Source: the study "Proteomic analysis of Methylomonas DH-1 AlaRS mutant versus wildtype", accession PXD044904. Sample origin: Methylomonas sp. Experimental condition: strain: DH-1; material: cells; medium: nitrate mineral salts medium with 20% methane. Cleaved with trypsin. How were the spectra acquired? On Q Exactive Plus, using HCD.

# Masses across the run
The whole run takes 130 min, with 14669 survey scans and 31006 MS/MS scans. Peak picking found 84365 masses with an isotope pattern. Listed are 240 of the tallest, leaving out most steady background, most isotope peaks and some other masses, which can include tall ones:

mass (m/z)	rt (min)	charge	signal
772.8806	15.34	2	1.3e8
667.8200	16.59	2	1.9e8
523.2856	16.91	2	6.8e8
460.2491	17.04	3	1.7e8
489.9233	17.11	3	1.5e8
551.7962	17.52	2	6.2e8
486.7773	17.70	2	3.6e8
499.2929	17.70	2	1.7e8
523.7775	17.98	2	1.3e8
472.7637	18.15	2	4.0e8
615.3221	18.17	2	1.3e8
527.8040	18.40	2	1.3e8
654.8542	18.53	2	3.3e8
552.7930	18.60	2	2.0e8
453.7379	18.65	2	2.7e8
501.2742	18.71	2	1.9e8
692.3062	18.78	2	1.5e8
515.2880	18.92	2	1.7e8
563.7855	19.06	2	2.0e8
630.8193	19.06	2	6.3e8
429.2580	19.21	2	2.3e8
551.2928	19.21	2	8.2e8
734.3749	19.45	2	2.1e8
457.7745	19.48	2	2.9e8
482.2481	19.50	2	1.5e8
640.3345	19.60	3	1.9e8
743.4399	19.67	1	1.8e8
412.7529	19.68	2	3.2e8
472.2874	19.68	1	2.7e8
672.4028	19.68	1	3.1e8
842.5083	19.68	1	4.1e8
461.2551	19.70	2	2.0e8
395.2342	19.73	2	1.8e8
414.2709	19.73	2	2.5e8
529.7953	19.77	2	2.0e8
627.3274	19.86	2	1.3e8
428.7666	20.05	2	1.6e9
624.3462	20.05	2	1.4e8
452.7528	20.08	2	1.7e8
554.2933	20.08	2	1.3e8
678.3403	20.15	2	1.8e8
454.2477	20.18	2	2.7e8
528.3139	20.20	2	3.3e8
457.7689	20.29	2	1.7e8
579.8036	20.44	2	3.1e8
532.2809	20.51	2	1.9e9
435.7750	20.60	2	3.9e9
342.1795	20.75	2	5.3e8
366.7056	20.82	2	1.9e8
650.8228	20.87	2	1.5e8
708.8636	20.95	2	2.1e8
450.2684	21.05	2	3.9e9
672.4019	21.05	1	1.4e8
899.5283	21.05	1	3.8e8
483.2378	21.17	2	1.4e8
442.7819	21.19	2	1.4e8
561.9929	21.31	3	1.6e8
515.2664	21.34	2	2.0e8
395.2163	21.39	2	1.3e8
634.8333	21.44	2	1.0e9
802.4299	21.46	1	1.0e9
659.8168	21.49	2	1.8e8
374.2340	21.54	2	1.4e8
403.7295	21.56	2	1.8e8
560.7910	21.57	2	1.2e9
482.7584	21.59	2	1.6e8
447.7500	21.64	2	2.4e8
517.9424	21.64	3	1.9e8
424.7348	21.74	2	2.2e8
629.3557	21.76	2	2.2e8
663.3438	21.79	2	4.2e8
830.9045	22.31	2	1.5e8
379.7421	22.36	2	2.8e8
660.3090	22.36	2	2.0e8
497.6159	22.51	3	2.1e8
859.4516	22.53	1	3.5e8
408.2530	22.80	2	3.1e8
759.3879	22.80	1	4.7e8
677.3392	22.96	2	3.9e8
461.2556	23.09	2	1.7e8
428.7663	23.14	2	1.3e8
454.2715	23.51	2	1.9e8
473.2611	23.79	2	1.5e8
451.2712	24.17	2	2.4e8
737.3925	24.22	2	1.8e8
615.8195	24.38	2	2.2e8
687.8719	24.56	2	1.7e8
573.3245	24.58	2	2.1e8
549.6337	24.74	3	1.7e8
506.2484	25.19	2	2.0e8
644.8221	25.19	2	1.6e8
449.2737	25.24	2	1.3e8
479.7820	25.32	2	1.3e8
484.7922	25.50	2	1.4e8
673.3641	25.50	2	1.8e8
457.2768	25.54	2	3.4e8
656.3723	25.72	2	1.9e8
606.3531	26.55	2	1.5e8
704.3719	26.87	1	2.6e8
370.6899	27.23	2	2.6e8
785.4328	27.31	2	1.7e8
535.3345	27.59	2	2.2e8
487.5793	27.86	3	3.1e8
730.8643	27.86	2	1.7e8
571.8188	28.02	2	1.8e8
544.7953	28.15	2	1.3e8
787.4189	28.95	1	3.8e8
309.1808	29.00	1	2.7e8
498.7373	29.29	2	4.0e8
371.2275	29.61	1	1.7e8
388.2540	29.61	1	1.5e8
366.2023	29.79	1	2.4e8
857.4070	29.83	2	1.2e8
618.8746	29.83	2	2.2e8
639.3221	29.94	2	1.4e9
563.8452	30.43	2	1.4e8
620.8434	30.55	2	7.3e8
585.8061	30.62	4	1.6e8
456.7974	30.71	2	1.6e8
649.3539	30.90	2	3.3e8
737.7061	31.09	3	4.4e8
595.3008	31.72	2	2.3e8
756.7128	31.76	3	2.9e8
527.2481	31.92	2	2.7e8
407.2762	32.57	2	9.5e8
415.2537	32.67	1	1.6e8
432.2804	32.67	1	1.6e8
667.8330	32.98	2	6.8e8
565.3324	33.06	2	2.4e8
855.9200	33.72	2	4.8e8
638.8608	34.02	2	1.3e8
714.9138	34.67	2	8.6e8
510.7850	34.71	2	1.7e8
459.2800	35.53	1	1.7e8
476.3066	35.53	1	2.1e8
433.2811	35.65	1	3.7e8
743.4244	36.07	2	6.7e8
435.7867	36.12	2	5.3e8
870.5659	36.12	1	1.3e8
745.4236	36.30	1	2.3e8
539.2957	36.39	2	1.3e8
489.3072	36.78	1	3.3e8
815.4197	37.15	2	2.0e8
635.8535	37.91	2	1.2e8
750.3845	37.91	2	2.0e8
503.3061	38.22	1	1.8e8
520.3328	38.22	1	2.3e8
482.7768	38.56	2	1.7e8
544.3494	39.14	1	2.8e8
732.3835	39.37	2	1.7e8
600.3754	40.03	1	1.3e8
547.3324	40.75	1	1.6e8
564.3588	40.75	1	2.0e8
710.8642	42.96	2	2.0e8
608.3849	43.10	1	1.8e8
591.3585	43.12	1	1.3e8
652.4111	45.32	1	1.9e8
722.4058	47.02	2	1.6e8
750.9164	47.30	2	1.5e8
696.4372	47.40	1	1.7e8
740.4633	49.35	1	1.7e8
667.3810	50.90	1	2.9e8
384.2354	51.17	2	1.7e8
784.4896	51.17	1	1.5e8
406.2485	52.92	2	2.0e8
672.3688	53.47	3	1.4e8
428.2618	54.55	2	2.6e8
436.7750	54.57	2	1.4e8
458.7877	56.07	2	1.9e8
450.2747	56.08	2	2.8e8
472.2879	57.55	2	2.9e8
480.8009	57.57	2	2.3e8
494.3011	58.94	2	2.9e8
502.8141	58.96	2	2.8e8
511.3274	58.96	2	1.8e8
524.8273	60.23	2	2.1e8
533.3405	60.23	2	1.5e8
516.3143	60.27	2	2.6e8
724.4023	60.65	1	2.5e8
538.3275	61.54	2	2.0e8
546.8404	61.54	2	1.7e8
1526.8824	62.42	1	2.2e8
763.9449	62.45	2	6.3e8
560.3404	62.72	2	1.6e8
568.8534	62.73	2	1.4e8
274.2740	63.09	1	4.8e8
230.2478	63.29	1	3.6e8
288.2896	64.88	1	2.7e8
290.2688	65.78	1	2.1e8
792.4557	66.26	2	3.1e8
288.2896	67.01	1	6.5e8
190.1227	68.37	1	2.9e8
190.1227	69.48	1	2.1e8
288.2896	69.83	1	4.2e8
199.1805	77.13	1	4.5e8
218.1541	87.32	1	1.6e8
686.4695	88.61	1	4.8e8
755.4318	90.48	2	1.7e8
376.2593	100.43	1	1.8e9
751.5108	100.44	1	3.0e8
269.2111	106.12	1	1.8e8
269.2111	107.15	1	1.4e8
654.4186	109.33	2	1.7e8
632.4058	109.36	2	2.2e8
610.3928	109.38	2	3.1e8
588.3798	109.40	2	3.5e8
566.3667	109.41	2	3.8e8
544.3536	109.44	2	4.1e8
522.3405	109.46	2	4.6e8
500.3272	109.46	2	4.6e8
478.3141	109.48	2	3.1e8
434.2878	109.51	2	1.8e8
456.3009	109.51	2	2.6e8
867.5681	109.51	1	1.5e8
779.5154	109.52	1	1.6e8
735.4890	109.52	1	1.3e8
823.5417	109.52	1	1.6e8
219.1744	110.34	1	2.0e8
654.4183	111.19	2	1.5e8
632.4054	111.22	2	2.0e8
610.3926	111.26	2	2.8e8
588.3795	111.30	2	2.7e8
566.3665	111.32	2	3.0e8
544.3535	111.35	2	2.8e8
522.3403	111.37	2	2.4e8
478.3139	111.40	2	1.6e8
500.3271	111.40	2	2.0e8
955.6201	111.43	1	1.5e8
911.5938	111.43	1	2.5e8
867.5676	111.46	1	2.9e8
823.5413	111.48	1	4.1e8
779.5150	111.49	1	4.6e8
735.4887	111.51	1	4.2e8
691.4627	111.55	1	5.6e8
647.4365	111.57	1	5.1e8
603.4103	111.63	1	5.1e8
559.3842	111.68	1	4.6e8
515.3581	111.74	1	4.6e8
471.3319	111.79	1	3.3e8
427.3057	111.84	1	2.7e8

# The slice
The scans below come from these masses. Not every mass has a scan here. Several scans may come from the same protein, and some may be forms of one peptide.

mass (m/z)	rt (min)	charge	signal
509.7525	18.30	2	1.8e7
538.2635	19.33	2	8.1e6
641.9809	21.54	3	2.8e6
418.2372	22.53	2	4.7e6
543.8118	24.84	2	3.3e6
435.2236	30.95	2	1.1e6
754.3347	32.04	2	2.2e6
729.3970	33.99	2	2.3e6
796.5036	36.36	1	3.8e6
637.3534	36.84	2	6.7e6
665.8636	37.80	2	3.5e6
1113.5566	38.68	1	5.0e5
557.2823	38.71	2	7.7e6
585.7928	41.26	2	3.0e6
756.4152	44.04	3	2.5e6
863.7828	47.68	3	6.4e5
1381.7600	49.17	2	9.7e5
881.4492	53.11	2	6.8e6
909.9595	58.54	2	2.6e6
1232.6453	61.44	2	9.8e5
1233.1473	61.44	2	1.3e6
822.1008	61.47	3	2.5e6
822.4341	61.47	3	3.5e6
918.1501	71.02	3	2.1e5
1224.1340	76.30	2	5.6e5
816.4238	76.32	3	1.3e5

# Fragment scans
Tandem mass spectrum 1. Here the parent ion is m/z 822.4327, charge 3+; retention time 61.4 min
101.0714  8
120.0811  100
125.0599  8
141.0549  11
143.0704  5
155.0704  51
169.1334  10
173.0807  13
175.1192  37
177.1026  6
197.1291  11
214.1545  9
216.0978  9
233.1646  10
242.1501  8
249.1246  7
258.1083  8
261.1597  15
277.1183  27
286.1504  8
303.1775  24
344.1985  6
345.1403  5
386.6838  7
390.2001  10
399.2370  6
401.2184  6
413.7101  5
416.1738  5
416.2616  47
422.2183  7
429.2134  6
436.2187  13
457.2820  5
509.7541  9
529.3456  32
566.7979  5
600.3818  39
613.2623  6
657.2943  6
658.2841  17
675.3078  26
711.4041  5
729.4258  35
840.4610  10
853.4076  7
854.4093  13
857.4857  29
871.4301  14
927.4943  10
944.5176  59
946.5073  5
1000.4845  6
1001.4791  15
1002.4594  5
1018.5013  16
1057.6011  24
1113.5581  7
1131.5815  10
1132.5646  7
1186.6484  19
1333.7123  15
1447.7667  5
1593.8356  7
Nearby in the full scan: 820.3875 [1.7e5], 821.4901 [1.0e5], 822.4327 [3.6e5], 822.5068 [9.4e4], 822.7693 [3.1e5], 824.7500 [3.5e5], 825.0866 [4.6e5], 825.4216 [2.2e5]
Peptide call: QLGFDNPVFLFELSQEAILQR with an M+1 precursor, 99%
What each peak is:
- a1, 101.0714
- F immonium, 120.0811
- internal PV-CO, 169.1334
- y1, 175.1192
- internal PV, 197.1291
- a2, 214.1545
- internal SQ, 216.0978
- internal FL-CO, 233.1646
- b2, 242.1501
- internal FE-CO, 249.1246
- internal QE, 258.1083
- internal FL, 261.1597
- internal FE, 277.1183
- y2-NH3, 286.1504
- y2, 303.1775
- internal PVF, 344.1985
- internal SQE, 345.1403
- internal LFE, 390.2001
- y3-NH3, 399.2370
- y3, 416.2616
- b4-NH3, 429.2134
- internal PVFL, 457.2820
- y4, 529.3456
- y5, 600.3818
- b6-H2O, 657.2943
- b6-NH3, 658.2841
- b6, 675.3078
- y6, 729.4258
- y7-NH3, 840.4610
- b8-NH3, 854.4093
- y7, 857.4857
- b8, 871.4301
- y8-NH3, 927.4943
- y8, 944.5176
- b9-H2O, 1000.4845
- b9-NH3, 1001.4791
- b9, 1018.5013
- y9, 1057.6011
- b10, 1131.5815
- y10, 1186.6484
- y11, 1333.7123

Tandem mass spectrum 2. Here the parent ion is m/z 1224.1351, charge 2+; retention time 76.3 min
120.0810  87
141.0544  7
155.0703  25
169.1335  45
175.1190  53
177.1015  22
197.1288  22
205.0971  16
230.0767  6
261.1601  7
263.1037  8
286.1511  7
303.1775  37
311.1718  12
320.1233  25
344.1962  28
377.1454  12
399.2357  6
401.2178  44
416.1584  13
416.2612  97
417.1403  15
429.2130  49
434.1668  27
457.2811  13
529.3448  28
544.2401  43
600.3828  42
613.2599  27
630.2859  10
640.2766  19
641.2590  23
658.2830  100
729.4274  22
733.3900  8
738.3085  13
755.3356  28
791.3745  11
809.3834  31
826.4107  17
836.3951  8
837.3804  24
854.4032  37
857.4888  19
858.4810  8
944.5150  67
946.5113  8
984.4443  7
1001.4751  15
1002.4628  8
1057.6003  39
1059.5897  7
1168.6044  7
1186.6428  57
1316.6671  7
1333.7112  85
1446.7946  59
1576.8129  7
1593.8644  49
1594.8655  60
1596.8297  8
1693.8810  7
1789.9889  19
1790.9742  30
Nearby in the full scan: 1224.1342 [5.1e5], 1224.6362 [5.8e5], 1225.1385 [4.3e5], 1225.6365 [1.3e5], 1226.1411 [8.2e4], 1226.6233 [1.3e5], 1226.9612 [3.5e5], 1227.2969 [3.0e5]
Peptide call: [Gln->pyro-Glu]-QLGFDNPVFLFELSQEAILQR, 99%
What each peak is:
- F immonium, 120.0810
- y1, 175.1190
- internal GF-CO, 177.1015
- a2, 197.1288
- internal GF, 205.0971
- internal DN, 230.0767
- internal FL, 261.1601
- internal FD, 263.1037
- y2-NH3, 286.1511
- y2, 303.1775
- internal NPV, 311.1718
- internal GFD, 320.1233
- internal PVF, 344.1962
- internal FDN, 377.1454
- y3-NH3, 399.2357
- a4, 401.2178
- y3, 416.2612
- b4, 429.2130
- internal GFDN, 434.1668
- internal PVFL, 457.2811
- y4, 529.3448
- b5, 544.2401
- y5, 600.3828
- a6, 630.2859
- b6-H2O, 640.2766
- b6-NH3, 641.2590
- b6, 658.2830
- y6, 729.4274
- internal PVFLFE, 733.3900
- b7-NH3, 738.3085
- b7, 755.3356
- a8, 826.4107
- b8-H2O, 836.3951
- b8-NH3, 837.3804
- b8, 854.4032
- y7, 857.4888
- y8, 944.5150
- b9-NH3, 984.4443
- b9, 1001.4751
- y9, 1057.6003
- y10, 1186.6428
- y11, 1333.7112
- y12, 1446.7946
- y13, 1593.8644
- y13 isotope, 1594.8655
- y15, 1789.9889

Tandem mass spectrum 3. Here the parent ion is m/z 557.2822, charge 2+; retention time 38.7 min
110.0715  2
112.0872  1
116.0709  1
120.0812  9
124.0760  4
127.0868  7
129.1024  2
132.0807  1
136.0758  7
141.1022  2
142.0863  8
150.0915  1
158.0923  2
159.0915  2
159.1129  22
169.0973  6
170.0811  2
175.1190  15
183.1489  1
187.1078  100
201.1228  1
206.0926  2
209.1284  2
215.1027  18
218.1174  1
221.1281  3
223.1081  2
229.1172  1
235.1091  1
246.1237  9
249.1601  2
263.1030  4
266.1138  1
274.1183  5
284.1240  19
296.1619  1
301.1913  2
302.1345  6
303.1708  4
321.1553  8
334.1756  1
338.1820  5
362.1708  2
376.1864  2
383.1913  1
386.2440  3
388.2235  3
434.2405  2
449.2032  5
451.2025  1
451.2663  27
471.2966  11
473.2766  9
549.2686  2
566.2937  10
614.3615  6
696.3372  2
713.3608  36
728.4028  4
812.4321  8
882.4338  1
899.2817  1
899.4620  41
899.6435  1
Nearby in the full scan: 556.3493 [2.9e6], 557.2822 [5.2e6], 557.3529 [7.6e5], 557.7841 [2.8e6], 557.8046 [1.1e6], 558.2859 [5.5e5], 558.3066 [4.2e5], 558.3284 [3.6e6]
Peptide call: DVSVFDIYR, 99%
What each peak is:
- R-NH3 immonium, 112.0872
- F immonium, 120.0812
- Y immonium, 136.0758
- y1-NH3, 158.0923
- y1, 175.1190
- a2, 187.1078
- internal DI-CO, 201.1228
- b2, 215.1027
- internal DI, 229.1172
- internal FD-CO, 235.1091
- internal FD, 263.1030
- b3-H2O, 284.1240
- b3, 302.1345
- y2-NH3, 321.1553
- internal SVF, 334.1756
- y2, 338.1820
- internal VFD, 362.1708
- internal FDI, 376.1864
- b4-H2O, 383.1913
- y3-NH3, 434.2405
- internal SVFD, 449.2032
- y3, 451.2663
- y4-NH3, 549.2686
- y4, 566.2937
- y5-NH3, 696.3372
- y5, 713.3608
- y6, 812.4321
- y7-NH3, 882.4338
- y7, 899.4620

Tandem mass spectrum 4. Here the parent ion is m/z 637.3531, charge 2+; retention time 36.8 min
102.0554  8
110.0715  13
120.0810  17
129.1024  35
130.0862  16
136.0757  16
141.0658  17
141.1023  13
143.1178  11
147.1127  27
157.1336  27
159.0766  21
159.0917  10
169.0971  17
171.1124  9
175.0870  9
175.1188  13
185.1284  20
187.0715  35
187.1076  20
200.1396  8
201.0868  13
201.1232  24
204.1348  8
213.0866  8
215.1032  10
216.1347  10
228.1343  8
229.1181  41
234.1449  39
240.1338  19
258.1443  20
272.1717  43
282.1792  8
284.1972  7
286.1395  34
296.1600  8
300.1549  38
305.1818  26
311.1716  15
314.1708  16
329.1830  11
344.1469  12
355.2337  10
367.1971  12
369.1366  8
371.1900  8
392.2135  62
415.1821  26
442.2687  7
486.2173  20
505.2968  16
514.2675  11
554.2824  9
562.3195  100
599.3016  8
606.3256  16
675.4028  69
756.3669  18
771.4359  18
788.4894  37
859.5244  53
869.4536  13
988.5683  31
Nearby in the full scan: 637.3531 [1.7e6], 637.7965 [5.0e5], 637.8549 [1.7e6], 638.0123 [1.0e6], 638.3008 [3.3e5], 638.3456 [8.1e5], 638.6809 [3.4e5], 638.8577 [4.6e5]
Peptide call: ADVEALLGLSASK, 99%
What each peak is:
- E immonium, 102.0554
- y1-H2O, 129.1024
- y1-NH3, 130.0862
- internal LG-CO, 143.1178
- y1, 147.1127
- internal AL-CO, 157.1336
- a2, 159.0766
- internal LG, 171.1124
- internal AL, 185.1284
- b2, 187.0715
- internal DV-CO, 187.1076
- internal EA, 201.0868
- internal LS, 201.1232
- internal DV, 215.1032
- y2-H2O, 216.1347
- internal VE, 229.1181
- y2, 234.1449
- a3, 258.1443
- internal LLG, 284.1972
- b3, 286.1395
- internal EAL-H2O, 296.1600
- internal VEA, 300.1549
- y3, 305.1818
- internal EAL, 314.1708
- internal GLSA, 329.1830
- internal DVE, 344.1469
- internal ALLG, 355.2337
- y4, 392.2135
- b4, 415.1821
- b5, 486.2173
- y5, 505.2968
- y6, 562.3195
- b6, 599.3016
- y7, 675.4028
- y8, 788.4894
- y9, 859.5244
- y10, 988.5683
Probable co-eluting peptide: YKEEIVPALINQFGYK (3+, m/z 638.01): y3 367.1971, y4 514.2675, y6 756.3669, y7 869.4536

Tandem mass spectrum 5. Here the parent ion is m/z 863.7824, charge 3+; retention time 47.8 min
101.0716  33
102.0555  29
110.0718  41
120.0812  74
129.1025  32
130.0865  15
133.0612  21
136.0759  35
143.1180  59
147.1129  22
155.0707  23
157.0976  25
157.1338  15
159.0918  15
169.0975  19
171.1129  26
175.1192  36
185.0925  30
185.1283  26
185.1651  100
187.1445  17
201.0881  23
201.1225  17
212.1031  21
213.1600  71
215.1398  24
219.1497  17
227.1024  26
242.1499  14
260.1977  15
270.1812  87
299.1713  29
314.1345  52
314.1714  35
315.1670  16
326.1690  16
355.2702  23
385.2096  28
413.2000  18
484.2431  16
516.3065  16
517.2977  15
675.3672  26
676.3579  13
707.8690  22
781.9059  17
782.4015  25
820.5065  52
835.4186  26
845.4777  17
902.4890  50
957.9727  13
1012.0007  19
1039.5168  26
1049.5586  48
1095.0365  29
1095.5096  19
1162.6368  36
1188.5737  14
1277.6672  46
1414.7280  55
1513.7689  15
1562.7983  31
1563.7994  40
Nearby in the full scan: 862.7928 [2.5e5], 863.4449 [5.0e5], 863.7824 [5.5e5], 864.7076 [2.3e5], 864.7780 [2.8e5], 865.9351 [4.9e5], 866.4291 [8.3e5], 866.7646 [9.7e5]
Peptide call: VLGIQYSDAQIHDLFGGLGMQVAR with an M+1 precursor, 50%
What each peak is:
- Q immonium, 101.0716
- H immonium, 110.0718
- F immonium, 120.0812
- Y immonium, 136.0759
- y1, 175.1192
- a2, 185.1651
- b2, 213.1600
- b3, 270.1812
- internal GIQ, 299.1713
- y18++, 957.9727
- y19++, 1039.5168
- y20-NH3++, 1095.0365
- y22++, 1188.5737
- y14, 1513.7689

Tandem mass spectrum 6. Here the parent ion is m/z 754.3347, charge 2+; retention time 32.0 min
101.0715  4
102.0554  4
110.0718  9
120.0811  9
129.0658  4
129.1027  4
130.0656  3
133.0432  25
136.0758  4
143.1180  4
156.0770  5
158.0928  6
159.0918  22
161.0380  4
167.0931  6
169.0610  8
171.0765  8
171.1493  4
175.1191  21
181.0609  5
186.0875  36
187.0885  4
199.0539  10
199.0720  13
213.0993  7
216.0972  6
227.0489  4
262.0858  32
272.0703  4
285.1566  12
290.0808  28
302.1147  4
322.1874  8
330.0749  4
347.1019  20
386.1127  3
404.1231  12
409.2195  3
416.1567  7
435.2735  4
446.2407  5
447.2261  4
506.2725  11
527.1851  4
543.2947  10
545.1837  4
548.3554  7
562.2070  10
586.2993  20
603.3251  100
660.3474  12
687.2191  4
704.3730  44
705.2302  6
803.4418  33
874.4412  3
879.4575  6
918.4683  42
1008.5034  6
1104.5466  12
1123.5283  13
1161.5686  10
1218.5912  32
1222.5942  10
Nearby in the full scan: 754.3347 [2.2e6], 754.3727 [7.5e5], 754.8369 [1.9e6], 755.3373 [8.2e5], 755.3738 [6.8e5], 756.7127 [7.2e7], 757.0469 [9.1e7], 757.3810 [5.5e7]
Peptide call: C[Carbamidomethyl]EGGWDVTPPSFR, 99%
What each peak is:
- E immonium, 102.0554
- F immonium, 120.0811
- a1, 133.0432
- y1-NH3, 158.0928
- W immonium, 159.0918
- y1, 175.1191
- a2, 262.0858
- b2-H2O, 272.0703
- b2, 290.0808
- internal WD, 302.1147
- y2, 322.1874
- b3, 347.1019
- b4-H2O, 386.1127
- b4, 404.1231
- y3, 409.2195
- internal GGWD, 416.1567
- y4, 506.2725
- y5-NH3, 586.2993
- y5, 603.3251
- b6-H2O, 687.2191
- y6, 704.3730
- b6, 705.2302
- y7, 803.4418
- y8, 918.4683
- y9, 1104.5466
- y10, 1161.5686
- y11, 1218.5912

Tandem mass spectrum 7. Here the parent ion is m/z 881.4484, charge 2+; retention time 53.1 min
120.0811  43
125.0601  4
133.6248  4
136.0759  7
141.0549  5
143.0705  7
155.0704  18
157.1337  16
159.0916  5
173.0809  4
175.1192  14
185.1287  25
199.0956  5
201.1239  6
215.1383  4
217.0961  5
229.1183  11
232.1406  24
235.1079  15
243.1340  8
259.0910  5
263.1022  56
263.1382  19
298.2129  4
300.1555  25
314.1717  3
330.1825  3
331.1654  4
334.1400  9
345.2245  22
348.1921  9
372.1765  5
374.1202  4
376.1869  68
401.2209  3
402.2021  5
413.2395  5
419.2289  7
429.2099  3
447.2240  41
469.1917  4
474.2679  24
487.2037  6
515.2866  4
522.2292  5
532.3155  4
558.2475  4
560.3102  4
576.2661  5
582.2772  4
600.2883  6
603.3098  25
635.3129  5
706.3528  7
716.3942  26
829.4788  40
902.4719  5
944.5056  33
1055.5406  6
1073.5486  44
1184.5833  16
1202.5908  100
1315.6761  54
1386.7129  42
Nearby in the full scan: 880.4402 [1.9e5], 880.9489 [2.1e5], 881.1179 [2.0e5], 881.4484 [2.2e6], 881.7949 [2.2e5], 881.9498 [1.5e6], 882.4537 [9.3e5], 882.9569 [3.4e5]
Peptide call: FDIAIEEDLLEEIGR, 99%
What each peak is:
- F immonium, 120.0811
- internal IA-CO, 157.1337
- y1, 175.1192
- internal IA, 185.1287
- internal DI-CO, 201.1239
- internal IE-CO, 215.1383
- internal DI, 229.1183
- y2, 232.1406
- a2, 235.1079
- internal IE, 243.1340
- internal EE, 259.0910
- b2, 263.1022
- internal IAI, 298.2129
- internal DIA, 300.1555
- internal AIE, 314.1717
- y3, 345.2245
- a3, 348.1921
- internal IEE, 372.1765
- internal EED, 374.1202
- b3, 376.1869
- internal DIAI, 413.2395
- a4, 419.2289
- b4-H2O, 429.2099
- b4, 447.2240
- y4, 474.2679
- internal IEED, 487.2037
- a5, 532.3155
- b5, 560.3102
- y5, 603.3098
- y6, 716.3942
- y7, 829.4788
- y8, 944.5056
- y9-H2O, 1055.5406
- y9, 1073.5486
- y10-H2O, 1184.5833
- y10, 1202.5908
- y11, 1315.6761
- y12, 1386.7129

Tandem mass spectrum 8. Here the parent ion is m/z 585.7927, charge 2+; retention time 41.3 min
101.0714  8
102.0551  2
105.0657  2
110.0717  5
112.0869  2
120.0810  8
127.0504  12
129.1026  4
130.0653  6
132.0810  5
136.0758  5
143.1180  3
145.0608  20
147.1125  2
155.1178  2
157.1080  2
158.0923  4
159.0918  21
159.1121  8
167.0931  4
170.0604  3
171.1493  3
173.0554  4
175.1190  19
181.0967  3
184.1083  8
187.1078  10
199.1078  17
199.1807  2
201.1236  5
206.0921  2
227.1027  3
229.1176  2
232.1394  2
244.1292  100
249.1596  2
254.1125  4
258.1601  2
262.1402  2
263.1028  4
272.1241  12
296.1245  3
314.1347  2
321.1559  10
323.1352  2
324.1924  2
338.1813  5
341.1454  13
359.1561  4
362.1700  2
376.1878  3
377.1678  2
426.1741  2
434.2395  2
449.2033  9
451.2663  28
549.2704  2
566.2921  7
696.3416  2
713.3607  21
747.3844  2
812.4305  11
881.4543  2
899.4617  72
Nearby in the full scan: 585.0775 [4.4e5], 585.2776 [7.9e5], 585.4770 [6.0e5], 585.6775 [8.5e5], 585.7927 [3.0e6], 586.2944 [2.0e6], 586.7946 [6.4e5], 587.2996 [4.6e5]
Relative to scan 3, the neutral mass is about 57.02 Da heavier. The peaks in common include scan 3's y1, y2, y3, y4, y5, y6 and y7. Moved by the same mass: that scan's b2 to 272.1241, b3 to 359.1561.
Peptide call: [Carbamidomethyl]-DVSVFDIYR, 80% or D[Carbamidomethyl]VSVFDIYR, 5%
Positional isomers that this scan does not fully resolve.
What each peak is (top candidate):
- R-NH3 immonium, 112.0869
- F immonium, 120.0810
- Y immonium, 136.0758
- a1, 145.0608
- y1-H2O, 157.1080
- y1-NH3, 158.0923
- internal VS-CO, 159.1121
- b1, 173.0554
- y1, 175.1190
- internal VS, 187.1078
- internal DI-CO, 201.1236
- internal DI, 229.1176
- a2, 244.1292
- b2-H2O, 254.1125
- internal FD, 263.1028
- b2, 272.1241
- y2-NH3, 321.1559
- y2, 338.1813
- b3-H2O, 341.1454
- b3, 359.1561
- internal VFD, 362.1700
- internal FDI, 376.1878
- y3-NH3, 434.2395
- internal SVFD, 449.2033
- y3, 451.2663
- y4-NH3, 549.2704
- y4, 566.2921
- y5-NH3, 696.3416
- y5, 713.3607
- y6, 812.4305
- y7-H2O, 881.4543
- y7, 899.4617

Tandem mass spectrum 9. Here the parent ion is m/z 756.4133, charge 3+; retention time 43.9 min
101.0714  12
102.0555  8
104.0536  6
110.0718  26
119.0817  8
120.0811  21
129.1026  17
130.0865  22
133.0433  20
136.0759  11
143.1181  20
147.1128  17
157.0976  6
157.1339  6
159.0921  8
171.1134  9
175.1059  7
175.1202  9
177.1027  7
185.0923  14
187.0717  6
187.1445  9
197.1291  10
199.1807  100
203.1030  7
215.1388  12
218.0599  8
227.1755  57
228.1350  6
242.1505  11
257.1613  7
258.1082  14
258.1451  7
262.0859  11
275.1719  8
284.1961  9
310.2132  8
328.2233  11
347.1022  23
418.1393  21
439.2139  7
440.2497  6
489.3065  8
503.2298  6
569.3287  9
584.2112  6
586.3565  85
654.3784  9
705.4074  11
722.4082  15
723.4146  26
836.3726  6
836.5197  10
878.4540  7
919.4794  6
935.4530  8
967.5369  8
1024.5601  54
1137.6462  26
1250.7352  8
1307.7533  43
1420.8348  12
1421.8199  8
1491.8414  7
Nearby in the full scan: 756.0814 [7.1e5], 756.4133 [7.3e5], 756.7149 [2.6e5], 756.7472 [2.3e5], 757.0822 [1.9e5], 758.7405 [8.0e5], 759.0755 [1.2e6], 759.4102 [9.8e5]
Peptide call: ILTTC[Carbamidomethyl]GEAIGLLGMLHPTLQK with an M+1 precursor, 99%
What each peak is:
- Q immonium, 101.0714
- E immonium, 102.0555
- M immonium, 104.0536
- H immonium, 110.0718
- y1-H2O, 129.1026
- y1-NH3, 130.0865
- C(cam) immonium, 133.0433
- internal IG-CO, 143.1181
- y1, 147.1128
- internal IG, 171.1134
- internal TT-CO, 175.1059
- internal TT-H2O, 185.0923
- internal GE, 187.0717
- internal LT-CO, 187.1445
- internal LT-H2O, 197.1291
- a2, 199.1807
- internal TT, 203.1030
- internal LT, 215.1388
- internal C[Carbamidomethyl]G, 218.0599
- b2, 227.1755
- internal LQ, 242.1505
- y2-H2O, 257.1613
- internal GEA, 258.1082
- y2-NH3, 258.1451
- internal TC[Carbamidomethyl], 262.0859
- y2, 275.1719
- internal IGL, 284.1961
- b3-H2O, 310.2132
- b3, 328.2233
- internal C[Carbamidomethyl]GE, 347.1022
- internal C[Carbamidomethyl]GEA, 418.1393
- internal GMLH, 439.2139
- internal PTLQ, 440.2497
- y4, 489.3065
- y10++, 569.3287
- y5, 586.3565
- y12++, 654.3784
- y6-H2O, 705.4074
- y6, 723.4146
- y17++, 919.4794
- y8, 967.5369
- y9, 1024.5601
- y10, 1137.6462
- y11, 1250.7352
- y12, 1307.7533
- y13, 1420.8348

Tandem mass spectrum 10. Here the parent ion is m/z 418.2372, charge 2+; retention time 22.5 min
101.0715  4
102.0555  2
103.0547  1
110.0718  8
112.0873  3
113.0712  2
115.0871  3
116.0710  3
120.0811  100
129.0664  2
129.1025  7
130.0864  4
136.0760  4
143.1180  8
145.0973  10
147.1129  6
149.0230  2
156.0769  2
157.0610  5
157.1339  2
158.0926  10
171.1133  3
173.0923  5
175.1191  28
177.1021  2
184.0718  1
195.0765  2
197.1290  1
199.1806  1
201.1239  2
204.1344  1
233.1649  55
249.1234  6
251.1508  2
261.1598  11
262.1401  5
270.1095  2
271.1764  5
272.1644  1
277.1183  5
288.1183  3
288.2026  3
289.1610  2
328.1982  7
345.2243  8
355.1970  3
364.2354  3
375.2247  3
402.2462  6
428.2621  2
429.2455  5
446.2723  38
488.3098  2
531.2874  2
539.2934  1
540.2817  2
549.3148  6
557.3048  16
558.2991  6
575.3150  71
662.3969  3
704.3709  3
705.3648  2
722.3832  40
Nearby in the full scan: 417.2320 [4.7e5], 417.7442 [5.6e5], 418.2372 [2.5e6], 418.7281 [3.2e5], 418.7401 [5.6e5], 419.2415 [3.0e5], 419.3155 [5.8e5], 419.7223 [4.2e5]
Peptide call: LFETGLR, 99%
What each peak is:
- E immonium, 102.0555
- R-NH3 immonium, 112.0873
- F immonium, 120.0811
- internal GL-CO, 143.1180
- y1-NH3, 158.0926
- internal GL, 171.1133
- y1, 175.1191
- a2, 233.1649
- internal FE-CO, 249.1234
- b2, 261.1598
- internal ETG-H2O, 270.1095
- y2-NH3, 271.1764
- internal FE, 277.1183
- internal ETG, 288.1183
- y2, 288.2026
- y3-NH3, 328.1982
- y3, 345.2243
- y4-H2O, 428.2621
- y4-NH3, 429.2455
- y4, 446.2723
- y5-H2O, 557.3048
- y5, 575.3150
- y6-H2O, 704.3709
- y6, 722.3832
Probable co-eluting peptide: TAIFIGGR (2+, m/z 417.75): b2 173.0923, y3 289.1610, y4 402.2462, y5 549.3148, y6 662.3969

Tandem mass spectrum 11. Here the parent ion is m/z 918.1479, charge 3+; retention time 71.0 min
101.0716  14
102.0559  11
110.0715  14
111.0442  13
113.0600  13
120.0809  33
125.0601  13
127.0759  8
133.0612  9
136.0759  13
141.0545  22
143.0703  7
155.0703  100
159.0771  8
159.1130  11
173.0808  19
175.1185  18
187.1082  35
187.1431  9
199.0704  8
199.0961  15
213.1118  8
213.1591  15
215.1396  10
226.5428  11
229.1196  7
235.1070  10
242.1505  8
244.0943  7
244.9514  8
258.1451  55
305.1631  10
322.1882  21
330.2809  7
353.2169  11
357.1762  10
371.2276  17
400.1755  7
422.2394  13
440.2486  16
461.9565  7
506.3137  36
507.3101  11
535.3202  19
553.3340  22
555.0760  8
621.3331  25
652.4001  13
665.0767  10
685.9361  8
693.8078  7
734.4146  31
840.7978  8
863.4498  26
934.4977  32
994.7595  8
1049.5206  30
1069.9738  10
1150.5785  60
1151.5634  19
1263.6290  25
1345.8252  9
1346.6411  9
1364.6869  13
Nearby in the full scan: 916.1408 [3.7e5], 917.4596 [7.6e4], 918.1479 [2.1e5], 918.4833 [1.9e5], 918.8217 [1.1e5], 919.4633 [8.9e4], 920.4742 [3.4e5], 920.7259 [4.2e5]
Peptide call: SVALSLVLQDFSQTLTDAEIDAIFR, 99%
What each peak is:
- Q immonium, 101.0716
- E immonium, 102.0559
- F immonium, 120.0809
- a2, 159.1130
- y1, 175.1185
- b2, 187.1082
- internal TL-CO, 187.1431
- internal LV, 213.1591
- internal TL, 215.1396
- internal ID, 229.1196
- internal FS, 235.1070
- internal LQ, 242.1505
- internal QD, 244.0943
- b3, 258.1451
- y2-NH3, 305.1631
- y2, 322.1882
- b4-H2O, 353.2169
- internal LQD, 357.1762
- b4, 371.2276
- b5-H2O, 440.2486
- y4, 506.3137
- b6-H2O, 553.3340
- y5, 621.3331
- b7-H2O, 652.4001
- y6, 734.4146
- y7, 863.4498
- y8, 934.4977
- y9, 1049.5206
- y10, 1150.5785
- y12, 1364.6869

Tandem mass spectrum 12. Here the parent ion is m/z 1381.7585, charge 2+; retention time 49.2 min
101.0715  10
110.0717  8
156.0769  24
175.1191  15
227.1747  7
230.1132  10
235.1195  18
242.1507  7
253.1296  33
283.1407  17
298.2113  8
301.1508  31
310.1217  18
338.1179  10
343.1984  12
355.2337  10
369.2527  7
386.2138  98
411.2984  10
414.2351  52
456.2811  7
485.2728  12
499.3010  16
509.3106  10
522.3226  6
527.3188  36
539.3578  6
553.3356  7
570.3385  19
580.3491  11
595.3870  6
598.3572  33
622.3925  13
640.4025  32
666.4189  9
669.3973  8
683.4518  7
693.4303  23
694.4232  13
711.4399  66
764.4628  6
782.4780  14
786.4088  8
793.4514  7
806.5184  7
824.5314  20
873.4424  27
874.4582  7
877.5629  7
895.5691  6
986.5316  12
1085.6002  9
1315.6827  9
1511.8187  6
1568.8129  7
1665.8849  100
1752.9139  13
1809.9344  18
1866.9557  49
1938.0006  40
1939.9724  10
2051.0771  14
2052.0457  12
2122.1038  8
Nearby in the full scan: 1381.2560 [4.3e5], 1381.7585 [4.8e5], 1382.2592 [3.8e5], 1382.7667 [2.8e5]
Peptide call: ATQLILAIAGGSPGPVTEVISSEALPNR with an M+1 precursor, 99%
What each peak is:
- Q immonium, 101.0715
- y1, 175.1191
- internal LI, 227.1747
- internal TQ, 230.1132
- internal QL, 242.1507
- b3-H2O, 283.1407
- internal ILA, 298.2113
- b3, 301.1508
- internal TQL, 343.1984
- internal QLI, 355.2337
- internal LAIA, 369.2527
- y3, 386.2138
- internal LILA, 411.2984
- b4, 414.2351
- internal TQLI, 456.2811
- y4, 499.3010
- b5-H2O, 509.3106
- b5, 527.3188
- y5, 570.3385
- b6-H2O, 622.3925
- b6, 640.4025
- b7-H2O, 693.4303
- b7-NH3, 694.4232
- b7, 711.4399
- y7, 786.4088
- b8-H2O, 806.5184
- b8, 824.5314
- y8, 873.4424
- b9-H2O, 877.5629
- b9, 895.5691
- y9, 986.5316
- y10, 1085.6002
- y12, 1315.6827
- y14, 1511.8187
- y15, 1568.8129
- y16, 1665.8849
- y17, 1752.9139
- y18, 1809.9344
- y19, 1866.9557
- y20, 1938.0006
- y21, 2051.0771
- y22, 2122.1038

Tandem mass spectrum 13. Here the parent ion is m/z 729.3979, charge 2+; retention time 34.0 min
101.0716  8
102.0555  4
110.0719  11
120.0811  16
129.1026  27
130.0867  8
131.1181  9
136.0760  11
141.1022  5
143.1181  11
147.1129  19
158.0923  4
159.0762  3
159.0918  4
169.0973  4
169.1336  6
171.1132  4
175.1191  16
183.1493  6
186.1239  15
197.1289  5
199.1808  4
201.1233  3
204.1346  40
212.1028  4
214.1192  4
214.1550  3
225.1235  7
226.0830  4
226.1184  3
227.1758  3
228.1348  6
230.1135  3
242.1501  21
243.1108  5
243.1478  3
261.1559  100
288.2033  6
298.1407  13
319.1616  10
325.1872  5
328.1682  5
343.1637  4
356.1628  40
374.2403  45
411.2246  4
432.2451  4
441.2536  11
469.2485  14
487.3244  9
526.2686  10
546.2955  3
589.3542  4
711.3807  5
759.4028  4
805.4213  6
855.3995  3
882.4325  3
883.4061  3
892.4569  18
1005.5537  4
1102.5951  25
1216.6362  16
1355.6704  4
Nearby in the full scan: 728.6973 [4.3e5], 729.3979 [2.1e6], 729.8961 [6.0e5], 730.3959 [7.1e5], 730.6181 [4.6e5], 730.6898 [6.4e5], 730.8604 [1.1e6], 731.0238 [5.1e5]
Peptide call: IQNPISSELAVMR, 90%
What each peak is:
- Q immonium, 101.0716
- E immonium, 102.0555
- y1-NH3, 158.0923
- y1, 175.1191
- a2, 214.1550
- b2-NH3, 225.1235
- b2, 242.1501
- y5, 589.3542
- y7, 805.4213
- y8, 892.4569
- y10, 1102.5951
- y11, 1216.6362

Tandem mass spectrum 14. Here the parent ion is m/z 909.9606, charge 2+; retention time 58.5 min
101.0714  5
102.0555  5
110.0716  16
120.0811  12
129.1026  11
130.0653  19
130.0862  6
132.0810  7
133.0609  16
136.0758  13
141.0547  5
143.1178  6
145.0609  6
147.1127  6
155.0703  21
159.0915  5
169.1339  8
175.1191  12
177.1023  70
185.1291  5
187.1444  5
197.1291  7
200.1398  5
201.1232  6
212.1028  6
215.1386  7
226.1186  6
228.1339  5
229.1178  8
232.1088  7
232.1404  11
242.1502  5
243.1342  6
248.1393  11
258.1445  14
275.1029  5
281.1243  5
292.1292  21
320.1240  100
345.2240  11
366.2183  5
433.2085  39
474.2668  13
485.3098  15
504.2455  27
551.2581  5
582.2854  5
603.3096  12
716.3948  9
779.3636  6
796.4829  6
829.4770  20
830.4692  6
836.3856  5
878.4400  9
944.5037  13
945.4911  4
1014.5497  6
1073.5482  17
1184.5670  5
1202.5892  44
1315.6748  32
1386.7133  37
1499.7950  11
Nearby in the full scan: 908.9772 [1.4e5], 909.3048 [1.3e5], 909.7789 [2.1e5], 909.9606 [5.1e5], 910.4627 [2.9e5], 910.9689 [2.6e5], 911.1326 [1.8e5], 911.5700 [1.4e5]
Relative to scan 7, this peptide measures about 57.02 Da heavier. Recurring here: scan 7's y5, y6, y7, y8, y9, y10, y11 and y12. Shifted by that mass: that scan's b2 to 320.1240, b3 to 433.2085, b4 to 504.2455.
Peptide call: [Carbamidomethyl]-FDIAIEEDLLEEIGR, 70%
What each peak is:
- E immonium, 102.0555
- F immonium, 120.0811
- y1, 175.1191
- a1, 177.1023
- internal IA, 185.1291
- internal DI-CO, 201.1232
- internal IE-CO, 215.1386
- internal DI, 229.1178
- y2, 232.1404
- internal IE, 243.1342
- a2, 292.1292
- b2, 320.1240
- y3, 345.2240
- b3, 433.2085
- y4, 474.2668
- b4, 504.2455
- y5, 603.3096
- y6, 716.3948
- y7, 829.4770
- y8, 944.5037
- y9, 1073.5482
- y10, 1202.5892
- y11, 1315.6748
- y12, 1386.7133
- y13, 1499.7950

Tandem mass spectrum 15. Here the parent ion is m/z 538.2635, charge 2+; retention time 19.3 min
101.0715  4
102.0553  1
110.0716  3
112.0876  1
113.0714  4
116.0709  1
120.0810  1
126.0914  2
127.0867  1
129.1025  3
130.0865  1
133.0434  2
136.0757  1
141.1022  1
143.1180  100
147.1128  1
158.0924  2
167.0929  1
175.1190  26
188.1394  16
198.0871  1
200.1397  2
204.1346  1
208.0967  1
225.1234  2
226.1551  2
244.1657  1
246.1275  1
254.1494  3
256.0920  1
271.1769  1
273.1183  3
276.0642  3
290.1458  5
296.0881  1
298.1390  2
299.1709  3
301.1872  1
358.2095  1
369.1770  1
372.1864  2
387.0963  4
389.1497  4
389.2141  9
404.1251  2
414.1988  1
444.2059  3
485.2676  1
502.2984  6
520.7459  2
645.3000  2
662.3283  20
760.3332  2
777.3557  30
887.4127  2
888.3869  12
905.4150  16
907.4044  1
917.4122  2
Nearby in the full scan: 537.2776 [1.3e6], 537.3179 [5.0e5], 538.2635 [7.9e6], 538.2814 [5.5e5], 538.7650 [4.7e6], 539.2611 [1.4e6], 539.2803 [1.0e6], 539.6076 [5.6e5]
Peptide call: [Carbamidomethyl]-LQDC[Carbamidomethyl]LVDR, 90%
What each peak is:
- Q immonium, 101.0715
- R-NH3 immonium, 112.0876
- C(cam) immonium, 133.0434
- a1, 143.1180
- y1-NH3, 158.0924
- y1, 175.1190
- a2, 271.1769
- y2-NH3, 273.1183
- internal DC[Carbamidomethyl], 276.0642
- y2, 290.1458
- b2, 299.1709
- y3-NH3, 372.1864
- internal DC[Carbamidomethyl]L, 389.1497
- y3, 389.2141
- internal QDC[Carbamidomethyl], 404.1251
- b3, 414.1988
- y7-H2O++, 444.2059
- y4-NH3, 485.2676
- y4, 502.2984
- y5-NH3, 645.3000
- y5, 662.3283
- y6-NH3, 760.3332
- y6, 777.3557
- y7-NH3, 888.3869
- y7, 905.4150

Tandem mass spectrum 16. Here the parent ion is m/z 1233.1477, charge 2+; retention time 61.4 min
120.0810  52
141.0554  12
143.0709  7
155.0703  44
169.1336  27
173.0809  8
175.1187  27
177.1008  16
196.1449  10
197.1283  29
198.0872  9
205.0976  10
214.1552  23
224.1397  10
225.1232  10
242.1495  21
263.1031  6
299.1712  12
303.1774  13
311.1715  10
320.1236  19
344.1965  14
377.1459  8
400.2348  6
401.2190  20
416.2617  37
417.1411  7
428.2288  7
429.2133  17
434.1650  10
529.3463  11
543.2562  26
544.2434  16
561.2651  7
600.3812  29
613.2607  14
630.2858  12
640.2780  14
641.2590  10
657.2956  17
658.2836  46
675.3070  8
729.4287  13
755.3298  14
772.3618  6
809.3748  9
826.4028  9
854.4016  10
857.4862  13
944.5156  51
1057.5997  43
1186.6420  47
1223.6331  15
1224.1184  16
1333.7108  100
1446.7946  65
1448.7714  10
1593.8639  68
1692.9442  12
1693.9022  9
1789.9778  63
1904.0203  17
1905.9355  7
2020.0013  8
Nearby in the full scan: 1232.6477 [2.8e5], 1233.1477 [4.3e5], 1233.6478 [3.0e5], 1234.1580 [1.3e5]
Peptide call: QLGFDNPVFLFELSQEAILQR with an M+1 precursor, 99%
What each peak is:
- F immonium, 120.0810
- internal PV-CO, 169.1336
- y1, 175.1187
- internal GF-CO, 177.1008
- internal PV, 197.1283
- internal GF, 205.0976
- a2, 214.1552
- b2-H2O, 224.1397
- b2-NH3, 225.1232
- b2, 242.1495
- internal FD, 263.1031
- b3, 299.1712
- y2, 303.1774
- internal NPV, 311.1715
- internal GFD, 320.1236
- internal PVF, 344.1965
- internal FDN, 377.1459
- y3, 416.2617
- b4-H2O, 428.2288
- b4-NH3, 429.2133
- internal GFDN, 434.1650
- y4, 529.3463
- b5-H2O, 543.2562
- b5-NH3, 544.2434
- b5, 561.2651
- y5, 600.3812
- b6-H2O, 657.2956
- b6-NH3, 658.2836
- b6, 675.3070
- y6, 729.4287
- b7-NH3, 755.3298
- b7, 772.3618
- b8-NH3, 854.4016
- y7, 857.4862
- y8, 944.5156
- y9, 1057.5997
- y10, 1186.6420
- precursor-H2O++, 1223.6331
- y11, 1333.7108
- y12, 1446.7946
- y13, 1593.8639
- y14, 1692.9442
- y15, 1789.9778
- y16, 1904.0203

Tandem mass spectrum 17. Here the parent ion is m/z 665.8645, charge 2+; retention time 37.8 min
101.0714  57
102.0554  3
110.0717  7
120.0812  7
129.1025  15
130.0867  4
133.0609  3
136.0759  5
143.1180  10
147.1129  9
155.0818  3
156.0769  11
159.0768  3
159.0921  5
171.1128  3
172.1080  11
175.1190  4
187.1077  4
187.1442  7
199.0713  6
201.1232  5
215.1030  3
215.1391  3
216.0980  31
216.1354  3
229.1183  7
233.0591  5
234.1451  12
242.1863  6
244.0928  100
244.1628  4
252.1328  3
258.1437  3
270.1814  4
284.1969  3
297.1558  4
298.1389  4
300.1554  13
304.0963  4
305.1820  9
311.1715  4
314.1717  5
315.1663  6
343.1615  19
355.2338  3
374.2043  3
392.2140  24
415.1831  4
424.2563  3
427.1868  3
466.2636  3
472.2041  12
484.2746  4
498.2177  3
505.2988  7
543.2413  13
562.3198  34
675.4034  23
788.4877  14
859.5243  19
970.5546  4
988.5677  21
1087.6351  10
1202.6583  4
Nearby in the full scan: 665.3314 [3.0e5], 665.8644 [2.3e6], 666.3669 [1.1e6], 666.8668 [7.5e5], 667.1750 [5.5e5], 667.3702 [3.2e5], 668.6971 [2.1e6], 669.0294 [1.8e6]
Against scan 4, this peptide measures about 57.02 Da heavier. Recurring here: that scan's y3, y4, y5, y6, y7, y8, y9 and y10. Shifted by that mass: that scan's b2 to 244.0928, b3 to 343.1615, b4 to 472.2041, b5 to 543.2413.
Peptide call: [Carbamidomethyl]-ADVEALLGLSASK, 90%
What each peak is:
- a1, 101.0714
- E immonium, 102.0554
- y1-H2O, 129.1025
- y1-NH3, 130.0867
- internal LG-CO, 143.1180
- y1, 147.1129
- internal SA, 159.0768
- internal LG, 171.1128
- internal DV-CO, 187.1077
- internal LS, 201.1232
- internal DV, 215.1030
- a2, 216.0980
- y2-H2O, 216.1354
- internal VE, 229.1183
- y2, 234.1451
- b2, 244.0928
- internal GLS, 258.1437
- internal LLG, 284.1969
- internal VEA, 300.1554
- y3, 305.1820
- internal EAL, 314.1717
- a3, 315.1663
- b3, 343.1615
- internal ALLG, 355.2338
- y4-H2O, 374.2043
- y4, 392.2140
- internal DVEA, 415.1831
- b4, 472.2041
- y5, 505.2988
- b5, 543.2413
- y6, 562.3198
- y7, 675.4034
- y8, 788.4877
- y9, 859.5243
- y10-H2O, 970.5546
- y10, 988.5677
- y11, 1087.6351
- y12, 1202.6583

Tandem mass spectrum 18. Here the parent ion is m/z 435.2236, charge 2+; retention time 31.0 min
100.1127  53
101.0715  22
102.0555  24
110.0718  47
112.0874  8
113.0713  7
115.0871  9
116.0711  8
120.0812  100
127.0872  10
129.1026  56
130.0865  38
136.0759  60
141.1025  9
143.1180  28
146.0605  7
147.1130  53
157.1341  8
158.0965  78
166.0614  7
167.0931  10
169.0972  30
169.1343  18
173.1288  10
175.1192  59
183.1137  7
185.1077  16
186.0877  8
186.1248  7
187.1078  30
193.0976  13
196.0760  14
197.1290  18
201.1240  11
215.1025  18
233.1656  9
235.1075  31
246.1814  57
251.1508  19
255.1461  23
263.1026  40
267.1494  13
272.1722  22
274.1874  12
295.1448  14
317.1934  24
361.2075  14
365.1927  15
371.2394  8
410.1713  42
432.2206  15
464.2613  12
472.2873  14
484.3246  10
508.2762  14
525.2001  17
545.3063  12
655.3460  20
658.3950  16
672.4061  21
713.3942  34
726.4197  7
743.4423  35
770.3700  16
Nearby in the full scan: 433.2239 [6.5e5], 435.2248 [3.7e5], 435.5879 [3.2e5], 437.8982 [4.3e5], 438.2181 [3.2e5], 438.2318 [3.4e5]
Peptide call: VDFFDVK, 95%
What each peak is:
- F immonium, 120.0812
- y1-H2O, 129.1026
- y1-NH3, 130.0865
- y1, 147.1130
- a2, 187.1078
- b2, 215.1025
- y2, 246.1814
- y3, 361.2075
- internal DFF, 410.1713
- y4, 508.2762
- internal DFFD, 525.2001
- y5, 655.3460
- y6, 770.3700

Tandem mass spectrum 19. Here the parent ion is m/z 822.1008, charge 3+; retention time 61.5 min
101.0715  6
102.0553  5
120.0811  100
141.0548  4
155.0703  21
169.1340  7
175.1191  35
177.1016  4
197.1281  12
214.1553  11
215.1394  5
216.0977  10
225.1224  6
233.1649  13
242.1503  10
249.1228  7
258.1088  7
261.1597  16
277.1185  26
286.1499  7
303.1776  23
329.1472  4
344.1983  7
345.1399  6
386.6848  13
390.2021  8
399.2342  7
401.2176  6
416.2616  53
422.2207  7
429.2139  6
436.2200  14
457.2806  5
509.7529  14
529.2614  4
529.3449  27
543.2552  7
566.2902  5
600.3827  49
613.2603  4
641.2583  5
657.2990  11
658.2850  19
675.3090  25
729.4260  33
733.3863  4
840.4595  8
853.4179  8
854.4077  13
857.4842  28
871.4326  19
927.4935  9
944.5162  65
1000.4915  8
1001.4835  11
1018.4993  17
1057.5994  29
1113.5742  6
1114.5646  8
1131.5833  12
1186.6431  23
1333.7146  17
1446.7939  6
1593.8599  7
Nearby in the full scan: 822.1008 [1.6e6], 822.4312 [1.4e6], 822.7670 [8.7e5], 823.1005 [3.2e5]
Against scan 2, this peptide measures about 17.02 Da heavier. Shared peaks include scan 2's y6, y7, y8, y9, y10, y11, y12 and y13. Moved by the same mass: scan 2's b6 to 675.3090, b8 to 871.4326, b9 to 1018.4993.
Peptide call: QLGFDNPVFLFELSQEAILQR, 99%
What each peak is:
- a1, 101.0715
- E immonium, 102.0553
- F immonium, 120.0811
- internal PV-CO, 169.1340
- y1, 175.1191
- internal PV, 197.1281
- a2, 214.1553
- internal SQ, 216.0977
- b2-NH3, 225.1224
- internal FL-CO, 233.1649
- b2, 242.1503
- internal FE-CO, 249.1228
- internal QE, 258.1088
- internal FL, 261.1597
- internal FE, 277.1185
- y2-NH3, 286.1499
- y2, 303.1776
- internal QEA, 329.1472
- internal PVF, 344.1983
- internal SQE, 345.1399
- internal LFE, 390.2021
- y3-NH3, 399.2342
- y3, 416.2616
- b4-NH3, 429.2139
- internal PVFL, 457.2806
- y4, 529.3449
- b5-H2O, 543.2552
- y5, 600.3827
- b6-H2O, 657.2990
- b6-NH3, 658.2850
- b6, 675.3090
- y6, 729.4260
- y7-NH3, 840.4595
- b8-H2O, 853.4179
- b8-NH3, 854.4077
- y7, 857.4842
- b8, 871.4326
- y8-NH3, 927.4935
- y8, 944.5162
- b9-H2O, 1000.4915
- b9, 1018.4993
- y9, 1057.5994
- b10-H2O, 1113.5742
- b10-NH3, 1114.5646
- b10, 1131.5833
- y10, 1186.6431
- y11, 1333.7146
- y12, 1446.7939
- y13, 1593.8599

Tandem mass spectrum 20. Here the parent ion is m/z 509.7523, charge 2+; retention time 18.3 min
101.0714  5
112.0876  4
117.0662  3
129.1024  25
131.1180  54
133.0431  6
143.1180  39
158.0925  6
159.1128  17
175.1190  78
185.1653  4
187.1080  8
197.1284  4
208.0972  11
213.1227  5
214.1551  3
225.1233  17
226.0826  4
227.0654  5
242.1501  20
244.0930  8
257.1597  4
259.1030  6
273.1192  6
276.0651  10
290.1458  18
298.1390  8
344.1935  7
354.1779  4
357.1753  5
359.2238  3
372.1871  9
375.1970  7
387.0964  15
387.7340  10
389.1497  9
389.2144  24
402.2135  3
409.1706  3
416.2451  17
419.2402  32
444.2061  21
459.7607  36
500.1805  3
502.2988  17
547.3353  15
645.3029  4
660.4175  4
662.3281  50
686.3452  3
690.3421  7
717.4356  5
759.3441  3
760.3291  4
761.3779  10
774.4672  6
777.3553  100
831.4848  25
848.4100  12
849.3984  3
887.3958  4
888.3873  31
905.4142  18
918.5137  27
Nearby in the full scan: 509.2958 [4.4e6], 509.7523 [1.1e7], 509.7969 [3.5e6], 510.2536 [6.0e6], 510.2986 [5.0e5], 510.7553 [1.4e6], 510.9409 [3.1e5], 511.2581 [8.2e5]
Compared with scan 15, this peptide measures about 57.02 Da lighter. Recurring here: that scan's y1, y2, y3, y4, y5, y6 and y7. Shifted by that mass: scan 15's b2 to 242.1501, b3 to 357.1753.
Peptide call: LQDC[Carbamidomethyl]LVDR, 99%
What each peak is:
- Q immonium, 101.0714
- R-NH3 immonium, 112.0876
- C(cam) immonium, 133.0431
- y1-NH3, 158.0925
- y1, 175.1190
- a2, 214.1551
- b2-NH3, 225.1233
- b2, 242.1501
- internal QD, 244.0930
- y2-NH3, 273.1192
- internal DC[Carbamidomethyl], 276.0651
- y2, 290.1458
- b3, 357.1753
- y3-NH3, 372.1871
- internal DC[Carbamidomethyl]L, 389.1497
- y3, 389.2144
- y7-H2O++, 444.2061
- b4-NH3, 500.1805
- y4, 502.2988
- y5-NH3, 645.3029
- y5, 662.3281
- y6-H2O, 759.3441
- y6-NH3, 760.3291
- y6, 777.3553
- y7-H2O, 887.3958
- y7-NH3, 888.3873
- y7, 905.4142

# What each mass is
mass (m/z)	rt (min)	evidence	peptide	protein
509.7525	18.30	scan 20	LQDC[Carbamidomethyl]LVDR	pheT
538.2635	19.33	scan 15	[Carbamidomethyl]-LQDC[Carbamidomethyl]LVDR	pheT
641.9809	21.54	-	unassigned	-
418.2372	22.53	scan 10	LFETGLR	pheT
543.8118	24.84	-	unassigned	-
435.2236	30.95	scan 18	VDFFDVK	pheT
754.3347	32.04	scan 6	C[Carbamidomethyl]EGGWDVTPPSFR	pheT
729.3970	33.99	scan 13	IQNPISSELAVMR	pheT
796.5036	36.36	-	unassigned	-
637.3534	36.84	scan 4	ADVEALLGLSASK	pheT
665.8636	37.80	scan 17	[Carbamidomethyl]-ADVEALLGLSASK	pheT
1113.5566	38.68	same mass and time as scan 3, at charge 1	DVSVFDIYR	pheT
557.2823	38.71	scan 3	DVSVFDIYR	pheT
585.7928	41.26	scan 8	[Carbamidomethyl]-DVSVFDIYR (site uncertain)	pheT
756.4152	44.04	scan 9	ILTTC[Carbamidomethyl]GEAIGLLGMLHPTLQK with an M+1 precursor	pheT
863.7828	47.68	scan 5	VLGIQYSDAQIHDLFGGLGMQVAR with an M+1 precursor (uncertain)	pheT, if the peptide is right
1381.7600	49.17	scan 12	ATQLILAIAGGSPGPVTEVISSEALPNR with an M+1 precursor	pheT
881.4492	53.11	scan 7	FDIAIEEDLLEEIGR	pheT
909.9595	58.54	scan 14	[Carbamidomethyl]-FDIAIEEDLLEEIGR (uncertain)	pheT, if the peptide is right
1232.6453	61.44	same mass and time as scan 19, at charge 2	QLGFDNPVFLFELSQEAILQR	pheT
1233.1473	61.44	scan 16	QLGFDNPVFLFELSQEAILQR with an M+1 precursor	pheT
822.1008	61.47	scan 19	QLGFDNPVFLFELSQEAILQR	pheT
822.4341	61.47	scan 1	QLGFDNPVFLFELSQEAILQR with an M+1 precursor	pheT
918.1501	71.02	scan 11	SVALSLVLQDFSQTLTDAEIDAIFR	pheT
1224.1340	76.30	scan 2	[Gln->pyro-Glu]-QLGFDNPVFLFELSQEAILQR	pheT
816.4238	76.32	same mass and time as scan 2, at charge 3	[Gln->pyro-Glu]-QLGFDNPVFLFELSQEAILQR	pheT

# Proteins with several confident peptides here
- Scans 1, 2, 3, 4, 6, 7, 8, 9, 10, 11, 12, 13, 15, 16, 17, 18, 19 and 20: 12 peptides of Phenylalanine--tRNA ligase beta subunit (pheT, A0A291IIH5, Methylomonas koyamae). These scans cover residues 376-403, 440-467, 498-505, 533-545, 569-575, 609-628, 647-688, 733-741 and 751-775 of its 791 residues. Scans 5 and 14 may belong here too.